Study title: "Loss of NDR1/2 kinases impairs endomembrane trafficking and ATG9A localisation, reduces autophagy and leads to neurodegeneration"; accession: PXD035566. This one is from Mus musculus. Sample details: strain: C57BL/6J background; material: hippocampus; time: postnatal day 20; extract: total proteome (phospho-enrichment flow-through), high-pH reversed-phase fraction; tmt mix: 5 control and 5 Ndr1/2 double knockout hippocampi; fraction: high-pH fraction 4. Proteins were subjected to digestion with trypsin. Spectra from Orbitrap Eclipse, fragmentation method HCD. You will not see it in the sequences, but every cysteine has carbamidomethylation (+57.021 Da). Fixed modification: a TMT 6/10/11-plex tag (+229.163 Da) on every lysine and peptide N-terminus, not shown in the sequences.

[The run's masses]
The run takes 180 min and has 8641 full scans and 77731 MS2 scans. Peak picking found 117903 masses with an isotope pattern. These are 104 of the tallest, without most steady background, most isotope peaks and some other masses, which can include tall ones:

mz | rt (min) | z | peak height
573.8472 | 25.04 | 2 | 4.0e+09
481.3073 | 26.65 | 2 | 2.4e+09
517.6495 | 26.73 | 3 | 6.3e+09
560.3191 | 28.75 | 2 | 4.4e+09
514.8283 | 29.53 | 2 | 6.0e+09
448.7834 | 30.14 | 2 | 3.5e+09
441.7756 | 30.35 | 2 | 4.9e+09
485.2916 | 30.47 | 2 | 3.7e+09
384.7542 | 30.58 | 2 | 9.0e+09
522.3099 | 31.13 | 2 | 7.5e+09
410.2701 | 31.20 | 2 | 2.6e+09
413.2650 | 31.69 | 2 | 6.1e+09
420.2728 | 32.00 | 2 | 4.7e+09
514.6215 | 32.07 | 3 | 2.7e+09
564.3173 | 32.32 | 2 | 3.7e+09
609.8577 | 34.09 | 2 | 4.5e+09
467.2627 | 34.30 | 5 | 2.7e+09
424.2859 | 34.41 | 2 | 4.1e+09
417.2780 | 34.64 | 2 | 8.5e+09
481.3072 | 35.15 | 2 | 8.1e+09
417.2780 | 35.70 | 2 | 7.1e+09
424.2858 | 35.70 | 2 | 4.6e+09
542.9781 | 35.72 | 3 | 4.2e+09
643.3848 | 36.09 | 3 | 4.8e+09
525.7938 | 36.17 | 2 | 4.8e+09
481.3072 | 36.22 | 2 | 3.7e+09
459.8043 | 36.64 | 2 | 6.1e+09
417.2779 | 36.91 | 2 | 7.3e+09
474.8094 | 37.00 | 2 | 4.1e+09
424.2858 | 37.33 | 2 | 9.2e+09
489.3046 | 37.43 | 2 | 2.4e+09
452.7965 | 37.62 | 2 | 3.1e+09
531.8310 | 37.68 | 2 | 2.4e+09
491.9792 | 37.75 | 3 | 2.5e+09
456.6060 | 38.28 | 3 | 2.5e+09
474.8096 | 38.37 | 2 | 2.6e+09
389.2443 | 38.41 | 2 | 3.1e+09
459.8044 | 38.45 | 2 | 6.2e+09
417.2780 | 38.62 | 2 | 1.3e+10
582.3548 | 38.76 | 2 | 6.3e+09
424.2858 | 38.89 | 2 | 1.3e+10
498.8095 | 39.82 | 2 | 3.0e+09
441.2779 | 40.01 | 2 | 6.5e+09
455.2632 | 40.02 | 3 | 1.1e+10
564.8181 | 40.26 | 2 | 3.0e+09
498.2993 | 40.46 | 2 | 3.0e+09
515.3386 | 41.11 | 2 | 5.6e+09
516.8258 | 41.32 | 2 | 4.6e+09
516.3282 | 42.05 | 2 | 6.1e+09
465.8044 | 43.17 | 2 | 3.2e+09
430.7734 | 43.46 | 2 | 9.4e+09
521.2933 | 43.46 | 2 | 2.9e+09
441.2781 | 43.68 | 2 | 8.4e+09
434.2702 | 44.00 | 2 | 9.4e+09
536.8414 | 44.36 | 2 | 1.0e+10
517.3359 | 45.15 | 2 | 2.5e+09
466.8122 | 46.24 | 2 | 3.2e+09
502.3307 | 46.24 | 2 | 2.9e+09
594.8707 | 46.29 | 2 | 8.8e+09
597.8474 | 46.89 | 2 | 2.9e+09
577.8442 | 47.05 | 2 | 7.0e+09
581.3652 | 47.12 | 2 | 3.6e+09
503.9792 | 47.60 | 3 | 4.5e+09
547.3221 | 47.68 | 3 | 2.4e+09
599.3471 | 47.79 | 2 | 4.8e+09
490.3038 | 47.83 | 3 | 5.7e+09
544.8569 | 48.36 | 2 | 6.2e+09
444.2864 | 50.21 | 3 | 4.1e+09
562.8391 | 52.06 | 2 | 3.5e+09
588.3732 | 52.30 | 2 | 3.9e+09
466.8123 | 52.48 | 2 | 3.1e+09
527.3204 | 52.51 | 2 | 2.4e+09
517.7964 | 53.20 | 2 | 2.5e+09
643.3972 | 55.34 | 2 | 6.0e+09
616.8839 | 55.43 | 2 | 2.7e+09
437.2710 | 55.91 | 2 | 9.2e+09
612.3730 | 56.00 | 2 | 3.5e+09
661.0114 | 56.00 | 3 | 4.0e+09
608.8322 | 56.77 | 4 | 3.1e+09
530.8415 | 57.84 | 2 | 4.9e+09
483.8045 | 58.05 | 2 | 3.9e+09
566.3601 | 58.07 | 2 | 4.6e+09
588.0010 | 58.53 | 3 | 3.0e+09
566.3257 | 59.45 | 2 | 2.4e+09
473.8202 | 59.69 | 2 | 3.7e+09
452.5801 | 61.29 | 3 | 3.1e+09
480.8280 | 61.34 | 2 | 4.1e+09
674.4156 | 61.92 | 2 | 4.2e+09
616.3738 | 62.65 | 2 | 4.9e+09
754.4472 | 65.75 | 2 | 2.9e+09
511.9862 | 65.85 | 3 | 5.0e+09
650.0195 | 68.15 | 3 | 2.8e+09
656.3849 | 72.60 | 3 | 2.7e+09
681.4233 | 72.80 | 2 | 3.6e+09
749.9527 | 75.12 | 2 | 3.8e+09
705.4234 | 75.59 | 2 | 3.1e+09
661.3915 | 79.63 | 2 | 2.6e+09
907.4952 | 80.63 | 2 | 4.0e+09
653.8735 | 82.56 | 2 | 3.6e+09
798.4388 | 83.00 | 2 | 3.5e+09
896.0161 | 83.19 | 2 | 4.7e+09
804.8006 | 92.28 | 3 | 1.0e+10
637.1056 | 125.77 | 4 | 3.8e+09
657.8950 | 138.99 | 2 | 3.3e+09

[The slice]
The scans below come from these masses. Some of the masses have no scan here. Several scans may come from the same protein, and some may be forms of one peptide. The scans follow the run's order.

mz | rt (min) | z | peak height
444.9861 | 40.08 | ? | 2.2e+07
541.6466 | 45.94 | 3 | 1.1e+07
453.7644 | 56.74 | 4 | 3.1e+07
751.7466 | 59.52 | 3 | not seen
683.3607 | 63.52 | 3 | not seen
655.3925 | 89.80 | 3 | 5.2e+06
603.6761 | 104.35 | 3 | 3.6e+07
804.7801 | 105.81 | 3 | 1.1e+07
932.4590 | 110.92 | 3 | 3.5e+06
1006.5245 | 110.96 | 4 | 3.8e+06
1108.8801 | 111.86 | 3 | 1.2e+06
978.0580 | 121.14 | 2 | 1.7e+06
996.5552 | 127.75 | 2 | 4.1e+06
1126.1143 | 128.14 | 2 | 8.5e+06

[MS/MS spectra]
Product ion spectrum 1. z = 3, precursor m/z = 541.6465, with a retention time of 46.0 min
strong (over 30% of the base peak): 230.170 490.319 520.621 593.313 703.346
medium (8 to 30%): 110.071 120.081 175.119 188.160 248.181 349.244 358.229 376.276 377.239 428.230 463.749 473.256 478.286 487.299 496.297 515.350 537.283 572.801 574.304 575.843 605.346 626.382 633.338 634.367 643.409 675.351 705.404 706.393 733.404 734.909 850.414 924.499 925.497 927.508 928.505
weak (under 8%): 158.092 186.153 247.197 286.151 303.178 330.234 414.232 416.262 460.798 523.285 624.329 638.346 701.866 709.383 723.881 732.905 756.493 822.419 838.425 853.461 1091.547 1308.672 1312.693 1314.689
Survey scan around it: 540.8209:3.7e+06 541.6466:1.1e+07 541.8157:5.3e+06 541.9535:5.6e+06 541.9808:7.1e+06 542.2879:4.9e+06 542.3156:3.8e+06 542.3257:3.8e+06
Candidates, best first:
1) QDTEFIQRK 99%
Protein: Complex I intermediate-associated protein 30, mitochondrial (Ndufaf1, Q9CWX2)
Assignments: {"230.170": "cleaved tag", "703.346": "b4", "120.081": "immonium F", "376.276": "y1", "473.256": "b2", "850.414": "b5", "643.409": "y3-NH3", "575.843": "y7++", "574.304": "b3", "358.229": "b1", "675.351": "a4", "515.350": "y2-NH3", "460.798": "y5++", "1091.547": "b7", "624.329": "b8++", "822.419": "a5", "330.234": "a1", "756.493": "y4-NH3"}

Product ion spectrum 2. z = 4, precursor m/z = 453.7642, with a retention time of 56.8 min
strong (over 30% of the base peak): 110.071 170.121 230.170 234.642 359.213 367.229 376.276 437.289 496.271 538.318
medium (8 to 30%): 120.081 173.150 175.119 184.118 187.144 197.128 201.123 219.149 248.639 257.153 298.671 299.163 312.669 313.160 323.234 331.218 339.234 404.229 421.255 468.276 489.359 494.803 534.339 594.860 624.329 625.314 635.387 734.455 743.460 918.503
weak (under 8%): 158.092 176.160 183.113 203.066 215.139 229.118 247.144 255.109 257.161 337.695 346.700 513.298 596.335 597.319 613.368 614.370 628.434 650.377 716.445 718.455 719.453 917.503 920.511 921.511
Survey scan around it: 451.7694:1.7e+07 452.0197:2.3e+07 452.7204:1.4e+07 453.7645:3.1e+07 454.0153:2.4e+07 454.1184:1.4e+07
Candidates, best first:
1) HEQISDLDRLK 99%
Protein: Tripeptidyl-peptidase 2 (Tpp2, Q64514)
Assignments: {"496.271": "b2", "230.170": "cleaved tag", "367.229": "b1", "359.213": "y7+++", "538.318": "y7++", "437.289": "y5++", "110.071": "immonium H", "376.276": "y1", "339.234": "a1", "468.276": "a2", "248.639": "b2++", "323.234": "y3++", "624.329": "b3", "489.359": "y2", "312.669": "b3++", "184.118": "b1++", "201.123": "int. IS", "594.860": "y8++", "494.803": "y6++", "743.460": "y4-NH3", "650.377": "y9-NH3++", "628.434": "y3-NH3", "596.335": "a3", "183.113": "int. IS-H2O", "229.118": "int. DL", "203.066": "int. SD"}
Looks chimeric with: EHEVTIFVR, 3+, precursor 453.59. Ions: y1 175.119, y3 421.255, y4 534.339, b3 625.314, y5 635.387, y6 734.455

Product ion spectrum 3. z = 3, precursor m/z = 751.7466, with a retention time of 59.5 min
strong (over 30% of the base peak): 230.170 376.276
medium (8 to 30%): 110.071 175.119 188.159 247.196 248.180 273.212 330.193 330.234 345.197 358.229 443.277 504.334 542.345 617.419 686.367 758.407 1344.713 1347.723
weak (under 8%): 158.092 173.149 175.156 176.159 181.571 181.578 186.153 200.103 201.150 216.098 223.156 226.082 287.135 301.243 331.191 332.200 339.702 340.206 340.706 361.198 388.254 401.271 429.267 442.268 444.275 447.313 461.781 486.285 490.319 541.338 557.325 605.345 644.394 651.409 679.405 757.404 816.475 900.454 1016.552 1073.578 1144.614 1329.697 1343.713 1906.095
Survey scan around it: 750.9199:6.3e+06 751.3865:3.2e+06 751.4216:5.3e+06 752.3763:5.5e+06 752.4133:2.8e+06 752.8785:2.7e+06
Candidates, best first: unknown

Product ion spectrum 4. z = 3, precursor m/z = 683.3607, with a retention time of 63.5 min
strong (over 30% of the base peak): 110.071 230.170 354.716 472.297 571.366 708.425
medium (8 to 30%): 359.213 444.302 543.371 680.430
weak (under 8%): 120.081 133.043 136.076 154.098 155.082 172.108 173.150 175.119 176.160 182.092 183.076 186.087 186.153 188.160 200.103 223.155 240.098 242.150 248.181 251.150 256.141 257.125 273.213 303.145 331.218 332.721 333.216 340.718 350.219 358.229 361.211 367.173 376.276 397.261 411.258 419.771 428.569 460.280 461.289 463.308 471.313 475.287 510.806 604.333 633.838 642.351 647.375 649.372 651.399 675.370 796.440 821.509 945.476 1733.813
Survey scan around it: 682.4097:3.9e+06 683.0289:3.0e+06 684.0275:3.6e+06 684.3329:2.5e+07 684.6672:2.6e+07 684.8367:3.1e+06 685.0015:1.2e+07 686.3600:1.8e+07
Candidates, best first:
1) MVSGAYRQEFGESK at M+1 90%
Protein: Methylmalonyl-CoA mutase, mitochondrial (Mmut, P16332)
Assignments: {"230.170": "cleaved tag", "376.276": "y1", "136.076": "immonium Y", "675.370": "b5", "361.211": "b1", "223.155": "y2-H2O++", "463.308": "y2", "604.333": "b4", "649.372": "y4", "333.216": "a1", "120.081": "immonium F", "460.280": "b2", "796.440": "y5", "647.375": "a5"}

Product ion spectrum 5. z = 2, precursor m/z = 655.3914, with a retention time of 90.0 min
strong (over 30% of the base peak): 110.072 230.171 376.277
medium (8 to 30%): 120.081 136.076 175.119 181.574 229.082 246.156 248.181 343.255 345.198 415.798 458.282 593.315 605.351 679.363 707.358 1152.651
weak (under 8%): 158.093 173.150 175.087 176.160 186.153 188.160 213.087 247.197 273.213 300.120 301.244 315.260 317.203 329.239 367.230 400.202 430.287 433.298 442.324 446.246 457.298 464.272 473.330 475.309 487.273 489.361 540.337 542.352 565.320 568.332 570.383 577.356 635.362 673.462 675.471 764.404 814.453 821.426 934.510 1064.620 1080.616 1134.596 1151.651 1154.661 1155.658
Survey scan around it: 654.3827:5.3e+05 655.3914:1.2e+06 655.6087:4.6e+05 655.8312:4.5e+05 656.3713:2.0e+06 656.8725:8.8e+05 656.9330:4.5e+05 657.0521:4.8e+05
Candidates, best first:
1) SFEVELK 80%
2) FSIEDLK 10%
The fragments do not clearly separate these candidates.
Protein: Kelch-like protein 7 (Klhl7, Q8BUL5), if the peptide is right
Assignments, taking the likeliest candidate: {"230.171": "cleaved tag", "376.277": "y1", "120.081": "immonium F", "593.315": "b3", "317.203": "b1", "821.426": "b5", "565.320": "a3", "464.272": "b2", "489.361": "y2", "934.510": "b6"}

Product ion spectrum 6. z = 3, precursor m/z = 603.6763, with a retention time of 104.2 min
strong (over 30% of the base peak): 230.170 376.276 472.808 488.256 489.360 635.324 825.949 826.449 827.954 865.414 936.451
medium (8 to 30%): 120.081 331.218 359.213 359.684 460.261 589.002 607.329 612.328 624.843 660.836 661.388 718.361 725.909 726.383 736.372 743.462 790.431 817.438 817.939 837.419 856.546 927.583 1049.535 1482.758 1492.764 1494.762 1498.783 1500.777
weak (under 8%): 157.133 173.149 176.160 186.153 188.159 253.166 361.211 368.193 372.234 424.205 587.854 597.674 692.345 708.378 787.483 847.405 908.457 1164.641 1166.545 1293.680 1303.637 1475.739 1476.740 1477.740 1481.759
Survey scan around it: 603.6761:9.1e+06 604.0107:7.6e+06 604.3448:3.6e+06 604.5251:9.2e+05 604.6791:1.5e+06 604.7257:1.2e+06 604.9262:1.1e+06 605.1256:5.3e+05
Candidates, best first:
1) EEFTEALRDLK 99%
Protein: Tripeptidyl-peptidase 2 (Tpp2, Q64514)
Assignments: {"230.170": "cleaved tag", "865.414": "b5", "489.360": "y2", "376.276": "y1", "936.451": "b6", "488.256": "b2", "472.808": "y6++", "635.324": "b3", "736.372": "b4", "743.462": "y4-NH3", "660.836": "b9++", "359.213": "b1", "725.909": "y10++", "718.361": "b4-H2O", "331.218": "a1", "661.388": "y9++", "856.546": "y5-NH3", "460.261": "a2", "837.419": "a5", "120.081": "immonium F", "927.583": "y6-NH3", "607.329": "a3", "1049.535": "b7", "372.234": "y4-NH3++", "708.378": "b10-H2O++", "847.405": "b5-H2O", "597.674": "precursor-H2O+++", "1303.637": "b9-NH3", "908.457": "a6", "587.854": "y8++"}

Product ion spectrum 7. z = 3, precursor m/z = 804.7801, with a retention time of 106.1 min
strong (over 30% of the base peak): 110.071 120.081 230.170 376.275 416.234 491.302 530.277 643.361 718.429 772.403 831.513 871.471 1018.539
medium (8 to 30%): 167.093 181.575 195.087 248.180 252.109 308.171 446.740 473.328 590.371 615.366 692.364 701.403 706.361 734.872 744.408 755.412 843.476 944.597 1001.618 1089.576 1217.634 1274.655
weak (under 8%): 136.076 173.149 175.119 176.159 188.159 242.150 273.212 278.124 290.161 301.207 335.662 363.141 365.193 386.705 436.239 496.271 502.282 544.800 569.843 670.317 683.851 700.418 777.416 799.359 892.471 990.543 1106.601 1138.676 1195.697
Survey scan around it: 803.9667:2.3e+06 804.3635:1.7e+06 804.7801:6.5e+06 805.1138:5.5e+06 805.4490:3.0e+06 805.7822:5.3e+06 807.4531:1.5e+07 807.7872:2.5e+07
Candidates, best first:
1) ADNIEVFAQGHGIIQVDK 99%
Protein: Tripeptidyl-peptidase 2 (Tpp2, Q64514)
Assignments: {"772.403": "b5", "376.275": "y1", "230.170": "cleaved tag", "871.471": "b6", "110.071": "immonium H", "1018.539": "b7", "831.513": "y5", "530.277": "b3", "643.361": "b4", "718.429": "y4", "120.081": "immonium F", "416.234": "b2", "491.302": "y2", "1089.576": "b8", "590.371": "y3", "1001.618": "y7", "195.087": "int. GH", "1274.655": "b10", "734.872": "b12++", "167.093": "int. GH-CO", "1217.634": "b9", "615.366": "a4", "252.109": "int. GHG", "744.408": "a5", "701.403": "y4-NH3", "944.597": "y6", "706.361": "b11++", "843.476": "a6", "308.171": "int. HGI", "273.212": "a1", "990.543": "y16-NH3++", "301.207": "b1", "1195.697": "y9", "700.418": "y4-H2O", "502.282": "a3", "242.150": "int. IQ", "365.193": "int. GHGI", "569.843": "y8++", "1138.676": "y8"}

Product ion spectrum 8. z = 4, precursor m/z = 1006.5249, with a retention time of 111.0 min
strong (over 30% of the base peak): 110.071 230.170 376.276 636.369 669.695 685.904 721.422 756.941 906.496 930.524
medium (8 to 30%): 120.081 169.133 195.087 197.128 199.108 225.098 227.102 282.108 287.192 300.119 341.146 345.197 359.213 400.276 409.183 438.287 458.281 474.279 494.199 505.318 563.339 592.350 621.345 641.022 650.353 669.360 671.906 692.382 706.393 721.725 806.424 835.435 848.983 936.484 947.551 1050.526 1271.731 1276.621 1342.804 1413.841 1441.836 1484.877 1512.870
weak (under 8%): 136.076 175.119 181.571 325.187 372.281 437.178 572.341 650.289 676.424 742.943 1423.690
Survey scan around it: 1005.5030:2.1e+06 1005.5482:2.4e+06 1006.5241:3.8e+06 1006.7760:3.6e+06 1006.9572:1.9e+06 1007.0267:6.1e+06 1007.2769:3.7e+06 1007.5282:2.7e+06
Candidates, best first:
1) GIYLRDPVQVAAPSDHGVGIEPVFPENTENSEK 99%
Protein: Tripeptidyl-peptidase 2 (Tpp2, Q64514)
Assignments: {"906.496": "b15++", "230.170": "cleaved tag", "110.071": "immonium H", "756.941": "b12++", "721.422": "b11++", "376.276": "y1", "636.369": "b9++", "669.695": "b17+++ M+1", "930.524": "b6-NH3", "685.904": "b10++", "1276.621": "y9", "474.279": "b6++", "669.360": "b17+++", "592.350": "y3", "706.393": "y4", "947.551": "b6", "300.119": "int. PSD", "169.133": "int. PV-CO", "1484.877": "a12", "227.102": "int. EP", "563.339": "b3", "505.318": "y2", "1512.870": "b12", "197.128": "int. PV", "650.353": "b16+++", "835.435": "y5", "494.199": "int. PSDHG", "400.276": "b2", "409.183": "int. DHGV", "199.108": "int. EP-CO", "1050.526": "y7", "341.146": "int. PEN", "936.484": "y6", "287.192": "b1", "195.087": "int. HG", "1413.841": "a11", "1441.836": "b11", "282.108": "int. PSD-H2O", "1271.731": "b9", "120.081": "immonium F", "848.983": "b14++", "1423.690": "y10", "325.187": "int. PVQ", "372.281": "a2", "676.424": "b4", "437.178": "int. PSDH", "572.341": "b8++", "136.076": "immonium Y"}

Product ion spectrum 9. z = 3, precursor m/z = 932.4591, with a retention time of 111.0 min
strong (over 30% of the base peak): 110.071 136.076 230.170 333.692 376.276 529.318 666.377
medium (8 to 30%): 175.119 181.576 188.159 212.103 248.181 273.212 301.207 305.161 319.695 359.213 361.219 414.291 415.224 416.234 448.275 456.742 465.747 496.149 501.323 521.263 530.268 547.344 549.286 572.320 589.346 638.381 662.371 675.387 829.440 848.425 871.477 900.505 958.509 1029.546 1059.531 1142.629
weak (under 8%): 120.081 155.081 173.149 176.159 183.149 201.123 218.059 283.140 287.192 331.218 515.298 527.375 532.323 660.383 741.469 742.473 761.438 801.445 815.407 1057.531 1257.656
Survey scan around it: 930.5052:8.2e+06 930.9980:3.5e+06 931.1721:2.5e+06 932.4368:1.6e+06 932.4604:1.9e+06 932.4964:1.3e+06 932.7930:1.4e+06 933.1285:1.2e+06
Candidates, best first:
1) EGLHYTEVCGYDIASPNAGPLFR 99%
Protein: Tripeptidyl-peptidase 2 (Tpp2, Q64514)
Assignments: {"230.170": "cleaved tag", "529.318": "b3", "110.071": "immonium H", "666.377": "b4", "333.692": "b4++", "136.076": "immonium Y", "456.742": "b6-H2O++", "175.119": "y1", "501.323": "a3", "530.268": "b7++", "1029.546": "y10", "871.477": "y8", "416.234": "b2", "465.747": "b6++", "638.381": "a4", "521.263": "b7-H2O++", "958.509": "y9", "1142.629": "y11", "829.440": "b5", "1059.531": "b7", "415.224": "b5++", "572.320": "y5-NH3", "359.213": "b1", "496.149": "int. CGYD", "589.346": "y5", "305.161": "y2-NH3", "212.103": "int. PN", "1257.656": "y12", "515.298": "y4-NH3", "283.140": "int. PNA", "218.059": "int. CG", "660.383": "y6", "120.081": "immonium F", "155.081": "int. GP", "331.218": "a1", "532.323": "y4", "801.445": "a5"}
Looks chimeric with: GFDLVLGEQPSDK, 2+, precursor 932.02. Ions: y1 376.276, b3 549.286, b4 662.371, y4 675.387, b5 761.438

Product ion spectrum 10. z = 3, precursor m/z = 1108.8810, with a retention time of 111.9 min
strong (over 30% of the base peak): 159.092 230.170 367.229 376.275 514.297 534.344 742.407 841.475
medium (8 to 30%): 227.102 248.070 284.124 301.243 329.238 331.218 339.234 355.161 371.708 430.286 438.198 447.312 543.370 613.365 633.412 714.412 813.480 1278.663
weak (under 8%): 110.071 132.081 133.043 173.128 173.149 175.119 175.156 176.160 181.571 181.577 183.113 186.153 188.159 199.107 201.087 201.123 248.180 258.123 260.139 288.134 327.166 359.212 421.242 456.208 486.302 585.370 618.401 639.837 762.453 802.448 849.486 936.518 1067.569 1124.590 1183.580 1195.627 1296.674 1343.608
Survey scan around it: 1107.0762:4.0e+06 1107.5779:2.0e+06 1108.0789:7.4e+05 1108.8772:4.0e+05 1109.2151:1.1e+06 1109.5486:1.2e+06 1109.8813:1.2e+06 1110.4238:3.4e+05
Candidates, best first:
1) HFVEVPEGATWAEVTVCSCSSEVSAK 99%
Protein: Tripeptidyl-peptidase 2 (Tpp2, Q64514)
Assignments: {"230.170": "cleaved tag", "742.407": "b4", "841.475": "b5", "376.275": "y1", "159.092": "immonium W", "367.229": "b1", "534.344": "y3", "514.297": "b2", "284.124": "int. PEG", "613.365": "b3", "813.480": "a5", "447.312": "y2", "227.102": "int. PE", "633.412": "y4", "714.412": "a4", "355.161": "int. PEGA", "339.234": "a1", "430.286": "y2-NH3", "371.708": "b4++", "1278.663": "b10-H2O", "248.070": "int. CS", "849.486": "y6", "201.123": "int. VT", "936.518": "y7", "486.302": "a2", "288.134": "int. TW", "1195.627": "b9", "199.107": "int. PE-CO", "133.043": "immonium C(cam)", "421.242": "b5++", "1343.608": "y10", "1067.569": "b7", "1183.580": "y9", "183.113": "int. VT-H2O", "585.370": "a3", "110.071": "immonium H", "1296.674": "b10", "260.139": "int. TW-CO", "201.087": "int. AE", "258.123": "int. WA", "762.453": "y5", "456.208": "int. PEGAT", "173.128": "int. VT-CO", "1124.590": "b8", "639.837": "b10-H2O++"}

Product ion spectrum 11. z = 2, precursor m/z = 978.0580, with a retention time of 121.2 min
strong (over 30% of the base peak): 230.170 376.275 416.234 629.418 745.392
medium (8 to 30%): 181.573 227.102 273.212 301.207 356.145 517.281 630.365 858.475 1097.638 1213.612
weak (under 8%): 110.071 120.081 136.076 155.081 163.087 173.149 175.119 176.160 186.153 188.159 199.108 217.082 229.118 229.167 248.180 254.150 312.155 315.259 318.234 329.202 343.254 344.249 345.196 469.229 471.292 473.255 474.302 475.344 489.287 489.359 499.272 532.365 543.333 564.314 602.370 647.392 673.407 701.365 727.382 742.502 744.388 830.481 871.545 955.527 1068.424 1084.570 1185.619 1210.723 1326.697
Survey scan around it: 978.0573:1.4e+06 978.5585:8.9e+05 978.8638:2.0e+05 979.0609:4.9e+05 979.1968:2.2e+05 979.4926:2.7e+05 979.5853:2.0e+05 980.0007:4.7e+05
Candidates, best first:
1) ADTLDLPEELPGVK 99%
Protein: Methylmalonyl-CoA mutase, mitochondrial (Mmut, P16332)
Assignments: {"745.392": "b5", "230.170": "cleaved tag", "629.418": "y4", "376.275": "y1", "416.234": "b2", "858.475": "b6", "517.281": "b3", "356.145": "int. PEE", "1097.638": "y8", "273.212": "a1", "301.207": "b1", "630.365": "b4", "1213.612": "b9", "227.102": "int. PE", "742.502": "y5", "602.370": "a4", "489.287": "a3", "475.344": "y2", "469.229": "int. LPEE", "532.365": "y3", "199.108": "int. PE-CO", "1084.570": "b8", "830.481": "a6", "727.382": "b5-H2O", "1185.619": "a9", "1326.697": "b10", "155.081": "int. PG", "871.545": "y6", "955.527": "b7", "499.272": "b3-H2O", "1210.723": "y9", "254.150": "int. PGV", "217.082": "int. DT", "229.118": "int. LD"}

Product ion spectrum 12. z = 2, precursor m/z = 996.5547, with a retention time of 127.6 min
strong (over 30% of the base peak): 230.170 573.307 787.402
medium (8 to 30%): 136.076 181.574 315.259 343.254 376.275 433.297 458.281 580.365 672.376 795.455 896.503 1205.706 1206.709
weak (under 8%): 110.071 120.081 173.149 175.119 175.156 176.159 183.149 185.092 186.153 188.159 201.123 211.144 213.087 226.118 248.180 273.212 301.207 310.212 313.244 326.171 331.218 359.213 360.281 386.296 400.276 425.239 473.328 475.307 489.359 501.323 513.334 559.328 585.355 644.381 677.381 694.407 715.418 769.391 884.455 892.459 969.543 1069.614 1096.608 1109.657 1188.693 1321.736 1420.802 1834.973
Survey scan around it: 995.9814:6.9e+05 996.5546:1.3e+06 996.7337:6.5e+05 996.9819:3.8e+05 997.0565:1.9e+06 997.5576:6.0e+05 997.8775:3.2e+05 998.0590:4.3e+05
Candidates, best first:
1) LDDVDPLVTTNFGK 99%
Protein: Neuroligin-1 (Nlgn1, Q99K10)
Assignments: {"230.170": "cleaved tag", "573.307": "b3", "787.402": "b5", "458.281": "b2", "376.275": "y1", "433.297": "y2", "1205.706": "y9", "343.254": "b1", "580.365": "y3", "315.259": "a1", "896.503": "y6", "672.376": "b4", "795.455": "y5", "211.144": "int. PL", "694.407": "y4", "1096.608": "b8", "183.149": "int. PL-CO", "120.081": "immonium F", "326.171": "int. DPL", "884.455": "b6", "769.391": "b5-H2O", "310.212": "int. PLV", "644.381": "a4", "185.092": "int. DP-CO", "213.087": "int. DP", "425.239": "int. VDPL", "677.381": "y4-NH3", "201.123": "int. VT"}

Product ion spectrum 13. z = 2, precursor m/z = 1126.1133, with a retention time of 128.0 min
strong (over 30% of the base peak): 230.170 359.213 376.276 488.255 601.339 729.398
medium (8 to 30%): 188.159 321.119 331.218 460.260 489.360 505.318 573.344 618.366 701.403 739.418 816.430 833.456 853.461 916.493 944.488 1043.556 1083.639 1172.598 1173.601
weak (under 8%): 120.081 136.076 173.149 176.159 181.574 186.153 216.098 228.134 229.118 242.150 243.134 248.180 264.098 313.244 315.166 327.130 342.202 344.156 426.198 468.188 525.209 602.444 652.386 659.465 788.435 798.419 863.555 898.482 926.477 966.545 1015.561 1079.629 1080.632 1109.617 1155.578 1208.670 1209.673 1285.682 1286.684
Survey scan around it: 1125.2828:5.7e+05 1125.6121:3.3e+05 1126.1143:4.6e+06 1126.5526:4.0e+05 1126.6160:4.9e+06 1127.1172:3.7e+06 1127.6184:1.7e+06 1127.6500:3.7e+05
Candidates, best first:
1) EELQSQVELLNSFEK 99%
Protein: Tripeptidyl-peptidase 2 (Tpp2, Q64514)
Assignments: {"230.170": "cleaved tag", "488.255": "b2", "376.276": "y1", "359.213": "b1", "601.339": "b3", "729.398": "b4", "460.260": "a2", "944.488": "b6", "331.218": "a1", "816.430": "b5", "1173.601": "b8 M+1", "1172.598": "b8", "505.318": "y2", "573.344": "a3", "701.403": "a4", "1043.556": "b7", "853.461": "y5", "916.493": "a6", "739.418": "y4", "652.386": "y3", "216.098": "int. QS", "926.477": "b6-H2O", "966.545": "y6", "798.419": "b5-H2O", "1286.684": "b9 M+1", "788.435": "a5", "229.118": "int. VE", "1080.632": "y7 M+1", "1079.629": "y7", "1285.682": "b9", "1209.673": "y8 M+1", "120.081": "immonium F", "1208.670": "y8", "315.166": "int. SQV", "1155.578": "b8-NH3", "228.134": "int. QV", "1015.561": "a7", "242.150": "int. LQ", "243.134": "int. EL", "342.202": "int. VEL", "344.156": "int. QSQ"}

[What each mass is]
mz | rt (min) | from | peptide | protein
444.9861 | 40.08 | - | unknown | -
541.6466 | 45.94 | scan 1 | QDTEFIQRK | Ndufaf1
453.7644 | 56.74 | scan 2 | HEQISDLDRLK | Tpp2
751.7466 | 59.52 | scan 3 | unknown | -
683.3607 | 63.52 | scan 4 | MVSGAYRQEFGESK at M+1 | Mmut
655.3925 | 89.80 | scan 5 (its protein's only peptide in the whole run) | SFEVELK (uncertain) | Klhl7, if the peptide is right (rests on one peptide)
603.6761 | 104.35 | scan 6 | EEFTEALRDLK | Tpp2
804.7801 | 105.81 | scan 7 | ADNIEVFAQGHGIIQVDK | Tpp2
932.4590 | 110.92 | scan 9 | EGLHYTEVCGYDIASPNAGPLFR | Tpp2
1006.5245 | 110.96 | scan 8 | GIYLRDPVQVAAPSDHGVGIEPVFPENTENSEK | Tpp2
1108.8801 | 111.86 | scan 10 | HFVEVPEGATWAEVTVCSCSSEVSAK | Tpp2
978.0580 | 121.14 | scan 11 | ADTLDLPEELPGVK | Mmut
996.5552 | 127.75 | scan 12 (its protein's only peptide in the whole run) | LDDVDPLVTTNFGK | Nlgn1 (rests on one peptide)
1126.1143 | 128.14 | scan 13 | EELQSQVELLNSFEK | Tpp2

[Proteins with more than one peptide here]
- Scans 2, 6, 7, 8, 9, 10 and 13: 7 peptides of Tripeptidyl-peptidase 2 (Tpp2, Q64514). These scans cover residues 172-186, 489-506, 532-564, 606-628, 662-687, 894-904 and 1032-1042 of its 1262 residues.
- Scans 4 and 11: 2 peptides of Methylmalonyl-CoA mutase, mitochondrial (Mmut, P16332). These scans cover residues 74-87 and 580-593 of its 748 residues.